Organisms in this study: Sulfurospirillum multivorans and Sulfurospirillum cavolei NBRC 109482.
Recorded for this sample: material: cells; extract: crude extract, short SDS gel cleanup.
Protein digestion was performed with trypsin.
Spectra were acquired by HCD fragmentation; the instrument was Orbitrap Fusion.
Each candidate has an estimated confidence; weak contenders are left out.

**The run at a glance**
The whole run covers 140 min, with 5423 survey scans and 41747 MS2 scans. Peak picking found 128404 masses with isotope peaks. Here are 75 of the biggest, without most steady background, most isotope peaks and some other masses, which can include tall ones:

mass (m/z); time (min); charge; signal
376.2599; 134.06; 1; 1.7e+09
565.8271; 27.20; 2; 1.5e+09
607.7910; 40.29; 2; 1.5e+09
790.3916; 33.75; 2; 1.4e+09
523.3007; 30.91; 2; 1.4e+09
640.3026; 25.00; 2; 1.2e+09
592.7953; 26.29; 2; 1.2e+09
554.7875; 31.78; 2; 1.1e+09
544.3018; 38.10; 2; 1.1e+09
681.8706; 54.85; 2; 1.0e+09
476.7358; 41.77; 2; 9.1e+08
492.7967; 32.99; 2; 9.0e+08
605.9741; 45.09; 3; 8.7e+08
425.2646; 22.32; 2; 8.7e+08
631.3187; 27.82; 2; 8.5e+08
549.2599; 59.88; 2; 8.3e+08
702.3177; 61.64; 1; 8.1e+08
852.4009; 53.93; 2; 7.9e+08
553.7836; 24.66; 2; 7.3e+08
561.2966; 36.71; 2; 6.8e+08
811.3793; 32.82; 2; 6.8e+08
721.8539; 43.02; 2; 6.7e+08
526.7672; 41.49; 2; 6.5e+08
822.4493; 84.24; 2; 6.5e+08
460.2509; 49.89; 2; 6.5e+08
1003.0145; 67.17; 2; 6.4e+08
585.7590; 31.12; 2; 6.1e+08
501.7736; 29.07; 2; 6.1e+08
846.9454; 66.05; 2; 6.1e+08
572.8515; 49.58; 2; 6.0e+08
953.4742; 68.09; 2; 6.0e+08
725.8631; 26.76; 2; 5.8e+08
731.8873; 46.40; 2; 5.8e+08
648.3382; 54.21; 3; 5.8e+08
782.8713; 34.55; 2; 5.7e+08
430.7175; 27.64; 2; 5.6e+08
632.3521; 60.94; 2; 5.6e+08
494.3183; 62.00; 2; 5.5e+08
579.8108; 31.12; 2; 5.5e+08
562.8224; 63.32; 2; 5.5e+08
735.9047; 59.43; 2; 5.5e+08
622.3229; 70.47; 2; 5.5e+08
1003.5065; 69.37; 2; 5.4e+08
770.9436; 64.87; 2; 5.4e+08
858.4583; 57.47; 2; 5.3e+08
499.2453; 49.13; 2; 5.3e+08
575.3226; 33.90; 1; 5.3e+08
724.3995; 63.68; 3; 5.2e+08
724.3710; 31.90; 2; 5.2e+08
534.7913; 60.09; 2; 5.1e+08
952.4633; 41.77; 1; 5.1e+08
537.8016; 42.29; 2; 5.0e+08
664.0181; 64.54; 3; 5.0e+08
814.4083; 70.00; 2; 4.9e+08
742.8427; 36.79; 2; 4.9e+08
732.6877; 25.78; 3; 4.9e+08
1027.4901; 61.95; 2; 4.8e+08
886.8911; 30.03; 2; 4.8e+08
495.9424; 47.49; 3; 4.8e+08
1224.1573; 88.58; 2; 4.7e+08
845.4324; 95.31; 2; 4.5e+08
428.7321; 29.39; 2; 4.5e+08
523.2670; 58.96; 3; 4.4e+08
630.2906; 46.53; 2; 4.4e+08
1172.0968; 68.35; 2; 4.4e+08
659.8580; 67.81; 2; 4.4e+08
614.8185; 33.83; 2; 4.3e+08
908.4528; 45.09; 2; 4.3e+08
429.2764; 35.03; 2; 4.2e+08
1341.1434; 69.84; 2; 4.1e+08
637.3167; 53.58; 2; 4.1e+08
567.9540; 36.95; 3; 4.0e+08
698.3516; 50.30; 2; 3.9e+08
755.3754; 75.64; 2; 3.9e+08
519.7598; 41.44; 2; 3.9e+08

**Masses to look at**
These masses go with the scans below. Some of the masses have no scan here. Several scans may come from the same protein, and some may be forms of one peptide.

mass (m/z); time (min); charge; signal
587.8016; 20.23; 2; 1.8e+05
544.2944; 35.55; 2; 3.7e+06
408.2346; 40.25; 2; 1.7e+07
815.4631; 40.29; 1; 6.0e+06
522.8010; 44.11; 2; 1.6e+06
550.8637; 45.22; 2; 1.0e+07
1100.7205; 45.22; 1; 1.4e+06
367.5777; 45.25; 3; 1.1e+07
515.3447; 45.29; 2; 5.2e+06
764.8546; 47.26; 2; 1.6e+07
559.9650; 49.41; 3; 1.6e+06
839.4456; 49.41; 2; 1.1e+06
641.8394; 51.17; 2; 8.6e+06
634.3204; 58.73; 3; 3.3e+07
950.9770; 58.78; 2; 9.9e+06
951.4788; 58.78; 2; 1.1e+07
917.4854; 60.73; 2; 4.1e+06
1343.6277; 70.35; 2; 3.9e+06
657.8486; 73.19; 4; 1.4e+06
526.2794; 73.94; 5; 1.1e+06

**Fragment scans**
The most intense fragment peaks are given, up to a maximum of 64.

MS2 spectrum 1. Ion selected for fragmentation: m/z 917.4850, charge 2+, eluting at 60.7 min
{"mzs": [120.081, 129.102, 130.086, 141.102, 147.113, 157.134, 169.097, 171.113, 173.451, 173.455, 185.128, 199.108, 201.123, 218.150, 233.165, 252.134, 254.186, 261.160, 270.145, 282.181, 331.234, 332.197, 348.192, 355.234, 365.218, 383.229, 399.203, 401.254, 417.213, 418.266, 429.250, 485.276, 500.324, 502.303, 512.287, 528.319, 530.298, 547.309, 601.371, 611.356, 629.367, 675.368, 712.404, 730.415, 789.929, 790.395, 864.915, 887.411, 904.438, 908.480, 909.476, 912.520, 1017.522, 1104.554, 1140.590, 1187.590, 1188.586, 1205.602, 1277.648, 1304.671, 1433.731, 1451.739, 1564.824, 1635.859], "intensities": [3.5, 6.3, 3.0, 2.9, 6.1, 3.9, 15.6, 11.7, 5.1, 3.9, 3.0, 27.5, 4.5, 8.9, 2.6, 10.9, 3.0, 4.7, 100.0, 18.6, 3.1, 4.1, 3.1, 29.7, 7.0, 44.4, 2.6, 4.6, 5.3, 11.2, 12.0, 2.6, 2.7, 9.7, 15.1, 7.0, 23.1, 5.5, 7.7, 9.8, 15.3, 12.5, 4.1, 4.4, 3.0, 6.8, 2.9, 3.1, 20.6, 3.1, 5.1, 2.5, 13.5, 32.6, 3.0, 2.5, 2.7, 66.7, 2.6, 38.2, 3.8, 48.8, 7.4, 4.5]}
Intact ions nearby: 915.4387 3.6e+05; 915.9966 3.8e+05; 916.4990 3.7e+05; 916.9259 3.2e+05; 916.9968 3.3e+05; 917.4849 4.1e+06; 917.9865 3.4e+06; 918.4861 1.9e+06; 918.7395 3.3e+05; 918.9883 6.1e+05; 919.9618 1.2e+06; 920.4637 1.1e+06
Shortlist:
1. TPAIFVTSLNDQESLAK (99%)
Protein: Two-component response regulator (SMUL_0178, A0AA86DYJ2)
Ion assignments:
120.081  immonium F
129.102  y1-H2O
130.086  y1-NH3
141.102  internal PA-CO
147.113  y1
157.134  internal AI-CO
169.097  internal PA
171.113  a2
185.128  internal AI
199.108  b2
201.123  y2-NH3
218.150  y2
233.165  internal IF-CO
252.134  b3-H2O
261.160  internal IF
270.145  b3
282.181  internal PAI
331.234  y3
332.197  internal AIF
348.192  internal FVT
355.234  a4
365.218  b4-H2O
383.229  b4
418.266  y4
429.250  internal PAIF
502.303  a5
512.287  b5-H2O
528.319  internal PAIFV
530.298  b5
547.309  y5
601.371  a6
611.356  b6-H2O
629.367  b6
675.368  y6
712.404  b7-H2O
730.415  b7
790.395  y7
887.411  y8-NH3
904.438  y8
908.480  prec-H2O(2+)
912.520  b9-H2O
1017.522  y9
1104.554  y10
1187.590  y11-H2O
1188.586  y11-NH3
1205.602  y11
1304.671  y12
1433.731  y13-H2O
1451.739  y13
1564.824  y14
1635.859  y15

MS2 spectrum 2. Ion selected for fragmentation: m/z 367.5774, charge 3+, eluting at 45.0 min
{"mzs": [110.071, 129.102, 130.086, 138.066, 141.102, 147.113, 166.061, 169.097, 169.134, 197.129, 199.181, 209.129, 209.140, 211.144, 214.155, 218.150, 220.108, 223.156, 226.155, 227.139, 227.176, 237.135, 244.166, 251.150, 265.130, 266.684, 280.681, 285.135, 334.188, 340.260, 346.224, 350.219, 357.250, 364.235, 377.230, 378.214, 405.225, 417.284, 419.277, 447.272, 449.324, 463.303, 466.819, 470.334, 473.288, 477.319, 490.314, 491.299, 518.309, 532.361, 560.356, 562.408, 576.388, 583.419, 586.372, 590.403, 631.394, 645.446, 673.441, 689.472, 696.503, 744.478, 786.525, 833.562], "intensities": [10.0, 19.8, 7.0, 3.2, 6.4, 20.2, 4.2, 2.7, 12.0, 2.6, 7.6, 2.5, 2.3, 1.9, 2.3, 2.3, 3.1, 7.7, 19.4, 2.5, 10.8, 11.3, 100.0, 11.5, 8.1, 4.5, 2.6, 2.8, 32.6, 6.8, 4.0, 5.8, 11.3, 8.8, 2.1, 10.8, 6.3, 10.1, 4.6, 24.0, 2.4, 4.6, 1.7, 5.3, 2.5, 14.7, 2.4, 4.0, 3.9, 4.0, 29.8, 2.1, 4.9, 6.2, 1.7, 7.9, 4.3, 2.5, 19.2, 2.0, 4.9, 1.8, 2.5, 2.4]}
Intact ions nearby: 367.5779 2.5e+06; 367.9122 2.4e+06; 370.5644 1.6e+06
Shortlist:
1. APVHILIIPK (99%)
Protein: HIT-family protein (SMUL_0793, A0AA86AK73)
Ion assignments:
110.071  immonium H
129.102  y1-H2O
130.086  y1-NH3
141.102  a2
147.113  y1
169.097  b2
226.155  y2-H2O
227.139  y2-NH3
244.166  y2
334.188  internal PVH
340.260  internal ILI
350.219  internal VHI
357.250  y3
364.235  internal HIL
377.230  a4
405.225  b4
417.284  y7(2+)
447.272  internal PVHI
463.303  internal VHIL
466.819  y8(2+)
470.334  y4
477.319  internal HILI
490.314  a5
518.309  b5
560.356  internal PVHIL
583.419  y5
631.394  b6
673.441  internal PVHILI
696.503  y6
744.478  b7
833.562  y7

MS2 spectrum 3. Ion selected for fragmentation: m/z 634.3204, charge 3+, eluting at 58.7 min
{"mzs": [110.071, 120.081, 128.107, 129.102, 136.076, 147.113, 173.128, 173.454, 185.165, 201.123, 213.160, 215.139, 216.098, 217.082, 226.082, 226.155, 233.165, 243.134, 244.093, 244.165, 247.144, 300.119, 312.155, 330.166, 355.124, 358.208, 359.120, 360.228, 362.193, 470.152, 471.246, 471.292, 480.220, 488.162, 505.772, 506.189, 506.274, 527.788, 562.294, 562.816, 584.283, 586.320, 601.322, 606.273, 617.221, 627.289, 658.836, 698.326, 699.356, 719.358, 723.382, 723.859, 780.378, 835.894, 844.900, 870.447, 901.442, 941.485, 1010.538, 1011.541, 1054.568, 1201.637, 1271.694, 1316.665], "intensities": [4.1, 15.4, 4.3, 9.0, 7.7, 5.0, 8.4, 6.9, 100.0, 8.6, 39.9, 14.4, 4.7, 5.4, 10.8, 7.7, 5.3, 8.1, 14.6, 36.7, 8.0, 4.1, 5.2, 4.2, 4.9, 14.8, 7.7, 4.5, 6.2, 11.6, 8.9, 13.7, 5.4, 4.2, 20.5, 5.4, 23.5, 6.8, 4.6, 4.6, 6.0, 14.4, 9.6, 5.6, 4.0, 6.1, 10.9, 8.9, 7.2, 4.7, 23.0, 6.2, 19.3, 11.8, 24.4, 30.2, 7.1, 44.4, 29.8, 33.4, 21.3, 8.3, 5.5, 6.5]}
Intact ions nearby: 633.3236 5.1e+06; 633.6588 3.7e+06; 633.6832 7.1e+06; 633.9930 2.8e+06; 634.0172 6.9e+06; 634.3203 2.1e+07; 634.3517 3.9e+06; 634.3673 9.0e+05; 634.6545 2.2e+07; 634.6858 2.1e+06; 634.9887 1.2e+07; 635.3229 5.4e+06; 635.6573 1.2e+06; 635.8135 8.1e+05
Shortlist:
1. VLENEDFLAFHDINPK (99%)
Protein: HIT-family protein (SMUL_0793, A0AA86AK73)
Ion assignments:
110.071  immonium H
120.081  immonium F
129.102  y1-H2O
147.113  y1
185.165  a2
213.160  b2
215.139  internal LE-CO
216.098  internal EN-CO
226.082  internal EN-H2O
226.155  y2-H2O
243.134  internal LE
244.093  internal EN
244.165  y2
358.208  y3
359.120  internal NED
362.193  y6(2+)
471.246  y8(2+)
471.292  y4
480.220  internal HDIN
488.162  internal ENED
506.189  internal NEDF
527.788  y9(2+)
586.320  y5
601.322  y10(2+)
658.836  y11(2+)
723.382  y6
780.378  y13(2+)
835.894  y14-H2O(2+)
844.900  y14(2+)
870.447  y7
901.442  y15(2+)
941.485  y8
1054.568  y9
1201.637  y10
1316.665  y11

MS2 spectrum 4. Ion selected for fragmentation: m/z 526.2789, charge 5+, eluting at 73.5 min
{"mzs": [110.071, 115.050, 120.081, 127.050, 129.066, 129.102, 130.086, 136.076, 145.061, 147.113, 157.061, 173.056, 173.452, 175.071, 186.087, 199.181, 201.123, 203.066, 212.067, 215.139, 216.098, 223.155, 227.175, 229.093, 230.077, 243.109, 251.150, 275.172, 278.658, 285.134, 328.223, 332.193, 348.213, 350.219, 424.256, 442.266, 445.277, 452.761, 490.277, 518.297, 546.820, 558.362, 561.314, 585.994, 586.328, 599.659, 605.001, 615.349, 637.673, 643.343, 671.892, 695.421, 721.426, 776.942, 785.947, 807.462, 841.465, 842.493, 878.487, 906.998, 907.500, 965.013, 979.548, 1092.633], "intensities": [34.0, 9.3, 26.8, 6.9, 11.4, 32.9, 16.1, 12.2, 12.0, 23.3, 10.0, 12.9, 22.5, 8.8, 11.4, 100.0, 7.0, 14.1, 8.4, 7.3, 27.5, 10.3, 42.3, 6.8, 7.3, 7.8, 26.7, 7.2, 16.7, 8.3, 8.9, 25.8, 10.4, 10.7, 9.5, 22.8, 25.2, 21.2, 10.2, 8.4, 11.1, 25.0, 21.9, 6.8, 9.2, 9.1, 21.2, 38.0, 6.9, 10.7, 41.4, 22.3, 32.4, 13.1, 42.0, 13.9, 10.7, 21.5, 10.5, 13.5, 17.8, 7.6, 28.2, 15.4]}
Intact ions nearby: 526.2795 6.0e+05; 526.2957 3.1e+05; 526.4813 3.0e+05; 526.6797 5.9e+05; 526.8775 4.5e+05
Shortlist:
1. LITNNGSDGGQEVLHLHFHLLGGAK (99%)
Protein: HIT-family protein (SMUL_0793, A0AA86AK73)
Ion assignments:
110.071  immonium H
115.050  internal GG
120.081  immonium F
127.050  internal GS-H2O
129.066  internal GA
129.102  y1-H2O
130.086  y1-NH3
145.061  internal GS
147.113  y1
173.056  internal DG
175.071  internal SD-CO
186.087  internal GQ
199.181  a2
201.123  y2-NH3
203.066  internal SD
215.139  internal IT
216.098  internal TN
223.155  internal LH-CO
227.175  b2
229.093  internal NN
230.077  internal DGG
243.109  internal GGQ
251.150  internal LH
275.172  y3
285.134  internal HF
328.223  b3
332.193  y4
348.213  y7(2+)
350.219  internal VLH
424.256  b4-H2O
442.266  b4
445.277  y5
490.277  y9(2+)
546.820  y10(2+)
558.362  y6
585.994  y16(3+)
586.328  y16(3+) isotope
605.001  y17(3+)
615.349  y11(2+)
643.343  y18(3+)
671.892  y12(2+)
695.421  y7
721.426  y13(2+)
776.942  y14-H2O(2+)
785.947  y14(2+)
841.465  y15-NH3(2+)
842.493  y8
878.487  y16(2+)
906.998  y17(2+)
907.500  y17(2+) isotope
979.548  y9
1092.633  y10

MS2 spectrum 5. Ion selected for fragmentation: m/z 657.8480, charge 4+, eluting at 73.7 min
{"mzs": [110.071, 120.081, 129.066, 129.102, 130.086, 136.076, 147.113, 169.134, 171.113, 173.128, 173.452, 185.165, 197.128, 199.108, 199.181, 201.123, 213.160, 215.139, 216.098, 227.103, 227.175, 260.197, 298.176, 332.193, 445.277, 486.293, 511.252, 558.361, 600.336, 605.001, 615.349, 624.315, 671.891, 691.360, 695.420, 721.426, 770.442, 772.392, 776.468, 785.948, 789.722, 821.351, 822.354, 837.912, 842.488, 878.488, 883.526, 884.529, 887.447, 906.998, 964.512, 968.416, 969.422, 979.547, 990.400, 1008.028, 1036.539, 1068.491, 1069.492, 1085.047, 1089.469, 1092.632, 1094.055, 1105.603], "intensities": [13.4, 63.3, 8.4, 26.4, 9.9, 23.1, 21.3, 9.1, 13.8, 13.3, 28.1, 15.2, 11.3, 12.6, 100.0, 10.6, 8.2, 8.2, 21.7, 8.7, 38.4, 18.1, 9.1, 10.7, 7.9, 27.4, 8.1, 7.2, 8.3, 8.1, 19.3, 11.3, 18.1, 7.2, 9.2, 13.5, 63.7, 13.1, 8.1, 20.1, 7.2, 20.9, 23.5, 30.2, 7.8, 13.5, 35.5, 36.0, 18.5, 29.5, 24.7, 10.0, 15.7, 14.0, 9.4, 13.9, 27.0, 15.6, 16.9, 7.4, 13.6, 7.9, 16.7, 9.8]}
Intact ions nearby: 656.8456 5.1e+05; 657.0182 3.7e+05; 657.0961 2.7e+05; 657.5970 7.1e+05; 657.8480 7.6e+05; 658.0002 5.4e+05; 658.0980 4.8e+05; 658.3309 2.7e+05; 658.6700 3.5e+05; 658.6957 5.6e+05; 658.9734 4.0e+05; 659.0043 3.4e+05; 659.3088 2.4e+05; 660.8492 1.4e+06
Shortlist:
1. LITNNGSDGGQEVLHLHFHLLGGAK selected as M+1 (75%)
2. LITNN[Deamidated]GSDGGQEVLHLHFHLLGGAK (20%)
Protein: HIT-family protein (SMUL_0793, A0AA86AK73)
Ion assignments (first sequence):
110.071  immonium H
120.081  immonium F
129.066  internal GA
129.102  y1-H2O
130.086  y1-NH3
147.113  y1
171.113  internal LG
185.165  internal VL-CO
197.128  internal IT-H2O
199.181  a2
201.123  y2-NH3
213.160  internal VL
215.139  internal IT
216.098  internal TN
227.175  b2
332.193  y4
445.277  y5
558.361  y6
605.001  y17(3+)
615.349  y11(2+)
671.891  y12(2+)
691.360  y20(3+)
695.420  y7
721.426  y13(2+)
785.948  y14(2+)
842.488  y8
878.488  y16(2+)
906.998  y17(2+)
964.512  y18(2+)
979.547  y9
1008.028  y19(2+)
1036.539  y20(2+)
1085.047  y21-NH3(2+)
1092.632  y10

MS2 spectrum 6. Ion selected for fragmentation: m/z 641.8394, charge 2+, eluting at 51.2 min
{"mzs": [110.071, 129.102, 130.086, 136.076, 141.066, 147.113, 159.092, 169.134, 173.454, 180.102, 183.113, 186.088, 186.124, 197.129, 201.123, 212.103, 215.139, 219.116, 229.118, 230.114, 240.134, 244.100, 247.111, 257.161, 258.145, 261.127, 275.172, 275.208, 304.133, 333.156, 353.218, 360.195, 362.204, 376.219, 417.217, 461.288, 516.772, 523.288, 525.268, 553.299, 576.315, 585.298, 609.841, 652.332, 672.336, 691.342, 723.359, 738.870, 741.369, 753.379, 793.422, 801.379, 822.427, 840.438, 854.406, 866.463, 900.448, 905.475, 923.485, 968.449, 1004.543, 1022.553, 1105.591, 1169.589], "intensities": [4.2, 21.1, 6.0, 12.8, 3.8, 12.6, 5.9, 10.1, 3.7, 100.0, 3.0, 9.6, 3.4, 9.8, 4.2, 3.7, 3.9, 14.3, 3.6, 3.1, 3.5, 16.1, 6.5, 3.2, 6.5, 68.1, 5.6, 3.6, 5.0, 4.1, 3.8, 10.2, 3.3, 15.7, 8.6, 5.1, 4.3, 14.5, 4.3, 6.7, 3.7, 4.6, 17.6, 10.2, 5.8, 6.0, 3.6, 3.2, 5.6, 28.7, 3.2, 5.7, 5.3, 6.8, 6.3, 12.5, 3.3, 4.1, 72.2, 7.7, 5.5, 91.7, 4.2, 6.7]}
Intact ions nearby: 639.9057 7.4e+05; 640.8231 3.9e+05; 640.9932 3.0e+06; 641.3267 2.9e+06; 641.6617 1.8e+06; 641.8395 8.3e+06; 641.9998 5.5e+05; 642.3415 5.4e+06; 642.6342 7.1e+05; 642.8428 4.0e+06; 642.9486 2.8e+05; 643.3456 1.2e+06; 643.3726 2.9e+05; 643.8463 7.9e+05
Shortlist:
1. IM[Oxidation]VGLTEFTQK (99%)
Protein: HIT-family protein (SMUL_0793, A0AA86AK73)
Ion assignments:
129.102  y1-H2O
130.086  y1-NH3
147.113  y1
197.129  b2-CH4SO
212.103  internal TQ-H2O
215.139  internal LT
219.116  internal M[Oxidation]V-CO
230.114  internal TQ
247.111  internal M[Oxidation]V
257.161  y2-H2O
258.145  y2-NH3
261.127  b2
275.172  y2
304.133  internal M[Oxidation]VG
353.218  b4-CH4SO
360.195  b3
376.219  y3
417.217  b4
523.288  y4
553.299  y10-CH4SO(2+)
585.298  y10(2+)
609.841  prec-CH4SO(2+)
652.332  y5
753.379  y6
866.463  y7
905.475  y8-H2O
923.485  y8
1004.543  y9-H2O
1022.553  y9
1105.591  y10-CH4SO
1169.589  y10

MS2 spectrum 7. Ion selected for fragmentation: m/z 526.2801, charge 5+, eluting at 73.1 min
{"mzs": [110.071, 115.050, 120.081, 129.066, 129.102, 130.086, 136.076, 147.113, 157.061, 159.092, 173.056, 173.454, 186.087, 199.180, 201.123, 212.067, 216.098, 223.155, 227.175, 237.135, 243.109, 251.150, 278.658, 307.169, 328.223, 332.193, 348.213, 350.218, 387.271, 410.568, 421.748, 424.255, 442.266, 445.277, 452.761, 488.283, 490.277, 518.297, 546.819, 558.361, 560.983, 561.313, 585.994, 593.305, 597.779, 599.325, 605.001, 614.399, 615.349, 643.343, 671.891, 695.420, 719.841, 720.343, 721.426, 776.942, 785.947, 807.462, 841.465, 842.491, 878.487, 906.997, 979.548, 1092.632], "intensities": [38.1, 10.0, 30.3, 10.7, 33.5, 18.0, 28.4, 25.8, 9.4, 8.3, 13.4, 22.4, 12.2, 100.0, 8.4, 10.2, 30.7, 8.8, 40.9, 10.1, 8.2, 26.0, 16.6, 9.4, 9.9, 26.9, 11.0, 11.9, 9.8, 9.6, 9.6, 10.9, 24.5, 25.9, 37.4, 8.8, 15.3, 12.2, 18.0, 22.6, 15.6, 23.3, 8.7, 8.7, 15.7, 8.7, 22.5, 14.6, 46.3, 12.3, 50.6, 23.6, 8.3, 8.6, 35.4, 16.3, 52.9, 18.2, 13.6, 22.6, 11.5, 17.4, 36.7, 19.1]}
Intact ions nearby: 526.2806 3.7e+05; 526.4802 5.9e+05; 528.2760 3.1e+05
The same precursor as scan 4 and at about the same time. Recurring here: scan 4's y12(2+), y13(2+), y14(2+), y16(2+), y16(3+), y17(2+), y17(3+) and y18(3+).
Shortlist:
1. LITNNGSDGGQEVLHLHFHLLGGAK (99%)
Protein: HIT-family protein (SMUL_0793, A0AA86AK73)
Ion assignments:
110.071  immonium H
115.050  internal GG
120.081  immonium F
129.066  internal GA
129.102  y1-H2O
130.086  y1-NH3
147.113  y1
173.056  internal DG
186.087  internal GQ
199.180  a2
201.123  y2-NH3
216.098  internal TN
223.155  internal LH-CO
227.175  b2
243.109  internal GGQ
251.150  internal LH
328.223  b3
332.193  y4
348.213  y7(2+)
350.218  internal VLH
410.568  y11(3+)
421.748  y8(2+)
424.255  b4-H2O
442.266  b4
445.277  y5
490.277  y9(2+)
546.819  y10(2+)
558.361  y6
585.994  y16(3+)
605.001  y17(3+)
615.349  y11(2+)
643.343  y18(3+)
671.891  y12(2+)
695.420  y7
721.426  y13(2+)
776.942  y14-H2O(2+)
785.947  y14(2+)
841.465  y15-NH3(2+)
842.491  y8
878.487  y16(2+)
906.997  y17(2+)
979.548  y9
1092.632  y10

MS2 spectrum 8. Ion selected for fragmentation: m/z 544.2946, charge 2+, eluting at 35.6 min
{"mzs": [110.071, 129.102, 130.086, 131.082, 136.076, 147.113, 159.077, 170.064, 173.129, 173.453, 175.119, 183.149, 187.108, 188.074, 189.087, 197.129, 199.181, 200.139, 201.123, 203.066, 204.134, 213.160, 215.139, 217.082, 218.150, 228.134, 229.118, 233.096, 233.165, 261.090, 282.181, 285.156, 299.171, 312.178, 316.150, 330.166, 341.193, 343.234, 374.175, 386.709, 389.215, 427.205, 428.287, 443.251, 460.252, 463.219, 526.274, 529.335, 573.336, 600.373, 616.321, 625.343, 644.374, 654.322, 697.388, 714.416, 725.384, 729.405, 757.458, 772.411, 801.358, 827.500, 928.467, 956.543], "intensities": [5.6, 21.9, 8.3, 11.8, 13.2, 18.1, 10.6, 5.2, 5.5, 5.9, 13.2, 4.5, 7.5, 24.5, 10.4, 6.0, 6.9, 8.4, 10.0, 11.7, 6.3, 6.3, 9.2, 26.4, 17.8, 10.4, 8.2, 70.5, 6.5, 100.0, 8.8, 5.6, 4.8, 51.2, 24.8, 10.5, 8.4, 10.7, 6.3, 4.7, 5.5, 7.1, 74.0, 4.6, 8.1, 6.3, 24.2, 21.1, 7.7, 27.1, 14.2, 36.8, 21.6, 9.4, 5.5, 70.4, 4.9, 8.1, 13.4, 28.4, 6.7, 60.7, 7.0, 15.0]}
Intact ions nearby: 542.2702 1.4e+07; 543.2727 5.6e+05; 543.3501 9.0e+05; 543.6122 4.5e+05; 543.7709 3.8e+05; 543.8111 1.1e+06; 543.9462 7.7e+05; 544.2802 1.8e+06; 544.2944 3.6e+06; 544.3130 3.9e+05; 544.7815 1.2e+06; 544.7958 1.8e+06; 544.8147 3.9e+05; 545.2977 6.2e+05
Shortlist:
1. MEINATPIAK (99%)
Protein: ABC transporter, ATP-binding subunit, PltI-like (SMUL_1321, A0AA86E2A1)
Ion assignments:
129.102  y1-H2O
130.086  y1-NH3
147.113  y1
200.139  y2-H2O
201.123  y2-NH3
218.150  y2
228.134  internal IN
233.096  a2
261.090  b2
282.181  internal PIA
299.171  internal INA
374.175  b3
428.287  y4
529.335  y5
600.373  y6
697.388  y7-NH3
714.416  y7
827.500  y8
956.543  y9
Probable second peptide in the scan: SDLFVVDHR [z=2] - y1 175.119, b2 203.066, y2 312.178, b3 316.150, y3 427.205, b4 463.219, y4 526.274, y5 625.343, y6 772.411

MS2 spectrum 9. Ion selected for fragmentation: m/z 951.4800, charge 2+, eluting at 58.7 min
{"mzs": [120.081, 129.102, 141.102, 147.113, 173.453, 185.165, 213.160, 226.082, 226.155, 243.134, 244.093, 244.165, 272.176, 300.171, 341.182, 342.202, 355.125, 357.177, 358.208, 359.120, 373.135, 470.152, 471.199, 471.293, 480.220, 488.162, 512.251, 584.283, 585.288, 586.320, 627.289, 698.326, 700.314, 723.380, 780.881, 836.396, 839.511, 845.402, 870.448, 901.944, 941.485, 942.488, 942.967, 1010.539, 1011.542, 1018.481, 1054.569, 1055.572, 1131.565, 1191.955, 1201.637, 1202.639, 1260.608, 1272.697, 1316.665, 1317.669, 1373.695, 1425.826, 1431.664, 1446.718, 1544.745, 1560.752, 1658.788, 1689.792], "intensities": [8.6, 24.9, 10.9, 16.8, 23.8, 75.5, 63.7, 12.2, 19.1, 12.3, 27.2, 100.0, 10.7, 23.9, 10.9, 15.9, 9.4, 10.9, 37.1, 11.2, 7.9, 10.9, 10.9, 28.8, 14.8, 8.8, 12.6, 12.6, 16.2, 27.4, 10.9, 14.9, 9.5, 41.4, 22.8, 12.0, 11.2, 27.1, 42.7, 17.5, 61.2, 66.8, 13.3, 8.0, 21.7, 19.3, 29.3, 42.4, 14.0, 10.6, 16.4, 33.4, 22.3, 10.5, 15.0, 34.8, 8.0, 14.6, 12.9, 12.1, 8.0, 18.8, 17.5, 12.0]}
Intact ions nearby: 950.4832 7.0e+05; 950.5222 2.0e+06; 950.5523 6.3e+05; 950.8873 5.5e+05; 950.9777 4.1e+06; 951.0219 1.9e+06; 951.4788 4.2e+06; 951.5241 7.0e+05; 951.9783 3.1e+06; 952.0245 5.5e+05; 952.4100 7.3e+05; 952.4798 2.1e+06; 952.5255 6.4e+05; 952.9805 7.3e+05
Shortlist:
1. VLENEDFLAFHDINPK selected as M+1 (85%)
2. VLEN[Deamidated]EDFLAFHDINPK (10%)
Protein: HIT-family protein (SMUL_0793, A0AA86AK73)
Ion assignments (first sequence):
120.081  immonium F
129.102  y1-H2O
147.113  y1
185.165  a2
213.160  b2
226.082  internal EN-H2O
226.155  y2-H2O
243.134  internal LE
244.093  internal EN
244.165  y2
341.182  y3-NH3
342.202  b3
355.125  internal ENE-H2O
357.177  internal LEN
358.208  y3
359.120  internal NED
373.135  internal ENE
471.199  internal AFHD
471.293  y4
480.220  internal HDIN
488.162  internal ENED
585.288  b5
586.320  y5
700.314  b6
723.380  y6
870.448  y7
941.485  y8
942.488  y8 isotope
1054.569  y9
1055.572  y9 isotope
1201.637  y10
1202.639  y10 isotope
1316.665  y11
1317.669  y11 isotope

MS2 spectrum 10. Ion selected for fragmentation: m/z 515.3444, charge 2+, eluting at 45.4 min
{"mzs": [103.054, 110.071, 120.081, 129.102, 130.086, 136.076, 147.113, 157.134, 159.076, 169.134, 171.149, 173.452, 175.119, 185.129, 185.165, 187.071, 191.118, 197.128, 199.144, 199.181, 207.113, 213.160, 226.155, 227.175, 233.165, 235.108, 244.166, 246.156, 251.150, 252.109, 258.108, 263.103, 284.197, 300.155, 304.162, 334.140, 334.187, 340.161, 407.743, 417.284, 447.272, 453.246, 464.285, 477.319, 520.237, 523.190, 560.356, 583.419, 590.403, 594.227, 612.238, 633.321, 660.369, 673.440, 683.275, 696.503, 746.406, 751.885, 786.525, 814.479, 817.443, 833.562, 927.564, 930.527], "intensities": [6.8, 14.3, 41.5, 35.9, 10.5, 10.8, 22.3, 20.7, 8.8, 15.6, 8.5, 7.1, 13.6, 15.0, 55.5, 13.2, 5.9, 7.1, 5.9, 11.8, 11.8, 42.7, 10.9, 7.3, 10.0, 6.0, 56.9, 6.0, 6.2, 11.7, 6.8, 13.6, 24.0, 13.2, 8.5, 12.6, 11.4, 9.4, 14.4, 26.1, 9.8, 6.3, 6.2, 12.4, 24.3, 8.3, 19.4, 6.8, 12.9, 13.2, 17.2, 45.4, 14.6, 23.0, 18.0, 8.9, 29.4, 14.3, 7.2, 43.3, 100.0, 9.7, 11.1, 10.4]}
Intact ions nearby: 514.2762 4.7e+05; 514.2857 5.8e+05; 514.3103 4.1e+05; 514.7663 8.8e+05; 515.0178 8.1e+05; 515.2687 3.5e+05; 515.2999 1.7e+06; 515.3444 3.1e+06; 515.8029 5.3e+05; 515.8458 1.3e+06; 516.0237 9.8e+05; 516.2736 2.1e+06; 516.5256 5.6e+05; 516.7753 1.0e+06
Relative to scan 2, the neutral mass is about 71.04 Da lighter. Shared peaks include scan 2's y1, y2, y5, y6, y7 and y7(2+). Moved by the same mass: that scan's b4 to 334.187 (b3 here), b5 to 447.272 (b4 here), b6 to 560.356 (b5 here), b7 to 673.440 (b6 here).
Shortlist:
1. PVHILIIPK (99%)
Protein: HIT-family protein (SMUL_0793, A0AA86AK73)
Ion assignments:
110.071  immonium H
129.102  y1-H2O
130.086  y1-NH3
147.113  y1
169.134  a2
197.128  b2
226.155  y2-H2O
244.166  y2
334.187  b3
417.284  y7(2+)
447.272  b4
477.319  internal HILI
560.356  b5
583.419  y5
673.440  b6
696.503  y6
786.525  b7
833.562  y7

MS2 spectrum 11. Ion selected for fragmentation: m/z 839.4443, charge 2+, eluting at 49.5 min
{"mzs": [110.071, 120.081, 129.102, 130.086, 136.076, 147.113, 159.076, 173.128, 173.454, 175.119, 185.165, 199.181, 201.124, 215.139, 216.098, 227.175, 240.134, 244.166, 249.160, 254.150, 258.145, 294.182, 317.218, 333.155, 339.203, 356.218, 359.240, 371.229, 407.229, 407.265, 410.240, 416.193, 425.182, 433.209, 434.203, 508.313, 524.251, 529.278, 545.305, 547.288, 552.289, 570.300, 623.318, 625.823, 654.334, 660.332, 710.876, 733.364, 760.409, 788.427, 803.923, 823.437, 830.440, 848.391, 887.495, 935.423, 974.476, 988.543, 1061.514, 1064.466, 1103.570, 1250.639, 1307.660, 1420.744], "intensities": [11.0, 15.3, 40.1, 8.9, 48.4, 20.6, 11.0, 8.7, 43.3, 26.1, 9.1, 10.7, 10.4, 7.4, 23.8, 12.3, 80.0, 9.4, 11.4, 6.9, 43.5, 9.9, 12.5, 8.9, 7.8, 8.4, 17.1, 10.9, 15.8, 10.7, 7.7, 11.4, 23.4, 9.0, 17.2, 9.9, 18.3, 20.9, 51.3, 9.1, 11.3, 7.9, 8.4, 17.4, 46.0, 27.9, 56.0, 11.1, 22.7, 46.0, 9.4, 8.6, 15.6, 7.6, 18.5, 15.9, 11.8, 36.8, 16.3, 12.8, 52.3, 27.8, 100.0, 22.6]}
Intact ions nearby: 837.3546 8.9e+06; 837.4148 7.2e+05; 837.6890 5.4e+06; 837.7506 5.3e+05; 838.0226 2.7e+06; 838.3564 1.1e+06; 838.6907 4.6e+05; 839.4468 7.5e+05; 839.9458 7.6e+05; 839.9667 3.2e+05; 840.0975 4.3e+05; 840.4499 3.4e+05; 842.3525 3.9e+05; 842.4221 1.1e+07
Shortlist:
1. ASVLGFDTVKDGEAIR (99%)
Protein: ABC transporter, ATP-binding subunit, PltI-like (SMUL_1321, A0AA86E2A1)
Ion assignments:
120.081  immonium F
159.076  b2
173.128  internal TV-CO
175.119  y1
201.124  internal TV
240.134  b3-H2O
258.145  b3
359.240  y3
371.229  b4
410.240  b5-H2O
433.209  internal LGFD
545.305  y5
552.289  y10(2+)
625.823  y11(2+)
654.334  y12(2+)
660.332  y6
710.876  y13(2+)
760.409  y14(2+)
788.427  y7
803.923  y15(2+)
830.440  prec-H2O(2+)
887.495  y8
988.543  y9
1103.570  y10
1250.639  y11
1307.660  y12
1420.744  y13

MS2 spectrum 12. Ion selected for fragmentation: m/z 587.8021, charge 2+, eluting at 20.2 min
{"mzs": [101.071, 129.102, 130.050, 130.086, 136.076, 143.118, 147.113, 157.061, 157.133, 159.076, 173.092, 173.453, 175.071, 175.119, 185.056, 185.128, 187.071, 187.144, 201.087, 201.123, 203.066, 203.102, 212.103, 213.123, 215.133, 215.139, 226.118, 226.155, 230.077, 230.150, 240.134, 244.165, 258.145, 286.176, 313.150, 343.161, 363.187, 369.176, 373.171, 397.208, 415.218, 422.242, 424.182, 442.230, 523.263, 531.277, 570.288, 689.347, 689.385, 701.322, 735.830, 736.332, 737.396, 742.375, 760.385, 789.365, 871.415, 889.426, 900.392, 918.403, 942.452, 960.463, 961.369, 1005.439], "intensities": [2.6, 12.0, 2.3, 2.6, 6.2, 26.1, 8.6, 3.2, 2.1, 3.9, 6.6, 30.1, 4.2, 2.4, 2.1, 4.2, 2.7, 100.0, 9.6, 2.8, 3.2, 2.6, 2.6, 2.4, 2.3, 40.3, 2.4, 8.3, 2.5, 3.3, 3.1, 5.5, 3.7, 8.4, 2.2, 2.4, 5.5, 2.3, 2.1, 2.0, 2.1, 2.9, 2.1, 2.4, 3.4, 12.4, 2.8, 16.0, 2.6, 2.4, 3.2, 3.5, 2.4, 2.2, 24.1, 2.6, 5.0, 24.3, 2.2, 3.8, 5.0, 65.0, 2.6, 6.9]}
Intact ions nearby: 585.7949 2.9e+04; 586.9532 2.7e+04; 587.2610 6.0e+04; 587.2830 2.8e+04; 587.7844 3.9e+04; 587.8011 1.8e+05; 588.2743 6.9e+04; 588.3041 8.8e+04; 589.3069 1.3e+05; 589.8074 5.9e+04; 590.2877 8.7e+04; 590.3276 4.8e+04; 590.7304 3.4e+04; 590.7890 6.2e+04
Shortlist: no reliable match

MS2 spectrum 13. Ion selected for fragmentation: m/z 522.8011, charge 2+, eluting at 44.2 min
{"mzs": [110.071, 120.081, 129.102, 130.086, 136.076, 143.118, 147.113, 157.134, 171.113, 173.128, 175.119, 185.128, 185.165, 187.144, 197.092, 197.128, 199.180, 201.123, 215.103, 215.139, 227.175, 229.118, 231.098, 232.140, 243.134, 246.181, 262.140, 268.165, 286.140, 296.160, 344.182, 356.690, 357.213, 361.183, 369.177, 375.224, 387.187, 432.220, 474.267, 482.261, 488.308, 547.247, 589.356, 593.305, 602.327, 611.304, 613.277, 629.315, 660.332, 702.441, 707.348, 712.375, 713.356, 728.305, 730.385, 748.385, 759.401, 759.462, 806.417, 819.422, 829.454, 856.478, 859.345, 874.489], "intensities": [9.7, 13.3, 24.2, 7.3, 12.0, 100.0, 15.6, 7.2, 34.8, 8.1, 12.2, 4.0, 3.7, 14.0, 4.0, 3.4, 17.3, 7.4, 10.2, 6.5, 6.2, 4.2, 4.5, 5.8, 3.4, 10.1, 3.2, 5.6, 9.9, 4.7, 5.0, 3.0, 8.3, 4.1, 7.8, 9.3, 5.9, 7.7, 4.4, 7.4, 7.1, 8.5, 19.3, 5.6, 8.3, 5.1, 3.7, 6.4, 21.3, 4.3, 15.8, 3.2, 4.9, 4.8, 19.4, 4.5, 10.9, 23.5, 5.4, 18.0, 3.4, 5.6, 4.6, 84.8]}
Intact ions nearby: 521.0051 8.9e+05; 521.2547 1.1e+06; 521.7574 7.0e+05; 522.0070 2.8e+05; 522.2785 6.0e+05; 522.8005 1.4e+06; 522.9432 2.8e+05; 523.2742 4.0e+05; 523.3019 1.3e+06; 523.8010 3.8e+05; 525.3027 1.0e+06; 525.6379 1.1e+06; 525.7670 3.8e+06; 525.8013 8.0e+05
Shortlist:
1. AVDGLTIEVK (99%)
Protein: ABC transporter, ATP-binding subunit, PltI-like (SMUL_1321, A0AA86E2A1)
Ion assignments:
129.102  y1-H2O
130.086  y1-NH3
143.118  a2
147.113  y1
171.113  b2
187.144  internal LT-CO
197.128  internal LT-H2O
201.123  internal EV-CO
215.103  internal VD
215.139  internal LT
229.118  internal EV
243.134  internal IE
246.181  y2
286.140  b3
344.182  internal TIE
357.213  y3-H2O
375.224  y3
387.187  internal DGLT
488.308  y4
589.356  y5
702.441  y6
759.462  y7
856.478  y8-H2O
874.489  y8

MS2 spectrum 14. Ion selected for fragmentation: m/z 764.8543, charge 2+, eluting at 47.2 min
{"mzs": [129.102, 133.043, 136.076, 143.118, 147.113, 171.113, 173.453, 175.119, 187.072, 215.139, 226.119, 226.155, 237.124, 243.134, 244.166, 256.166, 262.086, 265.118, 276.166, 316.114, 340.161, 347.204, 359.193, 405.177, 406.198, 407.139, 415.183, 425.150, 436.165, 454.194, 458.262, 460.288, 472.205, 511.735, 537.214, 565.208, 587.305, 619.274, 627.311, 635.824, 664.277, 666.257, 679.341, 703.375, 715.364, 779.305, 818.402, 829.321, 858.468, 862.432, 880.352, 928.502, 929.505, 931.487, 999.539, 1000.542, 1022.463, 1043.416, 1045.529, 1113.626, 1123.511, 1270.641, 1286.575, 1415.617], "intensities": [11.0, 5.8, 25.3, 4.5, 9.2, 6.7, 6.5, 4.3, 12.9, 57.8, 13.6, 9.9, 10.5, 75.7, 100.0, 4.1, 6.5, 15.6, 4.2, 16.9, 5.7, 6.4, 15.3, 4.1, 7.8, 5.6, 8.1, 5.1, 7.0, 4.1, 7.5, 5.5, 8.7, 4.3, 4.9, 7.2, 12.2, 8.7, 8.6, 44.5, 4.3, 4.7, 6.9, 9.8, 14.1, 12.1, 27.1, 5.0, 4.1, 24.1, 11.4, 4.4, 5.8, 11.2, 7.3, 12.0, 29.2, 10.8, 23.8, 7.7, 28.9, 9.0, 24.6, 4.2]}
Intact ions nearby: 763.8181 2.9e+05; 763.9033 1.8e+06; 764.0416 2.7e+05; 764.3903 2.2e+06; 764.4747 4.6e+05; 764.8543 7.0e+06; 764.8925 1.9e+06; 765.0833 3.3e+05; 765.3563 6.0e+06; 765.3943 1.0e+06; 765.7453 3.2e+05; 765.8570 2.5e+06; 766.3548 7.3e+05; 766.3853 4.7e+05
Shortlist:
1. IEYTC[Carbamidomethyl]FQEVDPK (99%)
Protein: HIT-family protein (SMUL_0793, A0AA86AK73)
Ion assignments:
129.102  y1-H2O
133.043  immonium C(cam)
136.076  immonium Y
147.113  y1
215.139  a2
226.155  y2-H2O
237.124  internal YT-CO
243.134  b2
244.166  y2
262.086  internal TC[Carbamidomethyl]
265.118  internal YT
359.193  y3
405.177  internal FQE
406.198  b3
407.139  internal YTC[Carbamidomethyl]-H2O
425.150  internal YTC[Carbamidomethyl]
436.165  internal C[Carbamidomethyl]FQ
458.262  y4
472.205  internal QEVD
511.735  y8(2+)
537.214  internal TC[Carbamidomethyl]FQ
565.208  internal C[Carbamidomethyl]FQE
587.305  y5
715.364  y6
862.432  y7
1022.463  y8
1123.511  y9
1286.575  y10
1415.617  y11

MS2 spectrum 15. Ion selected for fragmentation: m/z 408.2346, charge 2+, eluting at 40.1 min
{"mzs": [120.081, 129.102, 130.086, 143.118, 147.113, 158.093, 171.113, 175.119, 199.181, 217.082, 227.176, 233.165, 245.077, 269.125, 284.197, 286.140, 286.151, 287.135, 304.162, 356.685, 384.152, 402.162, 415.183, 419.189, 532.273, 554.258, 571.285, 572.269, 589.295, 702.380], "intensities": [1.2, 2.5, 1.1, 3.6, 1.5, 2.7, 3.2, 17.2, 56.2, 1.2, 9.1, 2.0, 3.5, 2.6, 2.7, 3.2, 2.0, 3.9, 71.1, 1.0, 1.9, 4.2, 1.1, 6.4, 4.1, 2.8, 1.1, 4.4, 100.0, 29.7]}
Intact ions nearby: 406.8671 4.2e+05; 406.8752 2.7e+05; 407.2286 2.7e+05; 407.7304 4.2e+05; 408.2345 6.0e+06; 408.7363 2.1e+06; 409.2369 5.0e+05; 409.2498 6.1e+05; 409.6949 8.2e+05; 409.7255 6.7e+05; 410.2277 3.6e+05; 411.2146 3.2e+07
Shortlist:
1. LLGLDER (99%)
Protein: HIT-family protein (SMUL_0793, A0AA86AK73)
Ion assignments:
143.118  internal LG-CO
158.093  y1-NH3
171.113  internal LG
175.119  y1
199.181  a2
217.082  internal DE-CO
227.176  b2
245.077  internal DE
284.197  b3
286.140  internal GLD
286.151  y2-H2O
287.135  y2-NH3
304.162  y2
402.162  y3-NH3
415.183  internal GLDE
419.189  y3
532.273  y4
571.285  y5-H2O
572.269  y5-NH3
589.295  y5
702.380  y6

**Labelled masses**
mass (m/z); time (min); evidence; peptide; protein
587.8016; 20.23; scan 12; unassigned; -
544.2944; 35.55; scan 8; MEINATPIAK; ABC transporter, ATP-binding subunit, PltI-like (A0AA86E2A1)
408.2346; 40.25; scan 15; LLGLDER; HIT-family protein (A0AA86AK73)
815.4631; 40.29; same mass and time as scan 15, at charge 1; LLGLDER; HIT-family protein (A0AA86AK73)
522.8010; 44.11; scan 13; AVDGLTIEVK; ABC transporter, ATP-binding subunit, PltI-like (A0AA86E2A1)
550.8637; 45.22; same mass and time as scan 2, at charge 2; APVHILIIPK; HIT-family protein (A0AA86AK73)
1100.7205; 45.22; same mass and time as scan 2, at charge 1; APVHILIIPK; HIT-family protein (A0AA86AK73)
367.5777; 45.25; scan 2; APVHILIIPK; HIT-family protein (A0AA86AK73)
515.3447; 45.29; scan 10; PVHILIIPK; HIT-family protein (A0AA86AK73)
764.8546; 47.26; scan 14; IEYTC[Carbamidomethyl]FQEVDPK; HIT-family protein (A0AA86AK73)
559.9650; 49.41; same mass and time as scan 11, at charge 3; ASVLGFDTVKDGEAIR; ABC transporter, ATP-binding subunit, PltI-like (A0AA86E2A1)
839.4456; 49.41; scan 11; ASVLGFDTVKDGEAIR; ABC transporter, ATP-binding subunit, PltI-like (A0AA86E2A1)
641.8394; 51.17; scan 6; IM[Oxidation]VGLTEFTQK; HIT-family protein (A0AA86AK73)
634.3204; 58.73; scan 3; VLENEDFLAFHDINPK; HIT-family protein (A0AA86AK73)
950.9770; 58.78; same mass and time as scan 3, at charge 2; VLENEDFLAFHDINPK; HIT-family protein (A0AA86AK73)
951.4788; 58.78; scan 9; VLENEDFLAFHDINPK selected as M+1; HIT-family protein (A0AA86AK73)
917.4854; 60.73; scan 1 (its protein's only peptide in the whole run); TPAIFVTSLNDQESLAK; Two-component response regulator (A0AA86DYJ2) (rests on one peptide)
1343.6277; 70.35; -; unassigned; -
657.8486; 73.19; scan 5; LITNNGSDGGQEVLHLHFHLLGGAK selected as M+1 (uncertain); HIT-family protein (A0AA86AK73)
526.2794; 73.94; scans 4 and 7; LITNNGSDGGQEVLHLHFHLLGGAK; HIT-family protein (A0AA86AK73)

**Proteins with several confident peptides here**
- Scans 2, 3, 4, 5, 6, 7, 9, 10, 14 and 15: 7 peptides of HIT-family protein (SMUL_0793, A0AA86AK73). These scans cover residues 17-65, 69-75 and 79-103 of its 118 residues.
- Scans 8, 11 and 13: 3 peptides of ABC transporter, ATP-binding subunit, PltI-like (SMUL_1321, A0AA86E2A1). These scans cover residues 18-27, 60-75 and 234-243 of its 312 residues.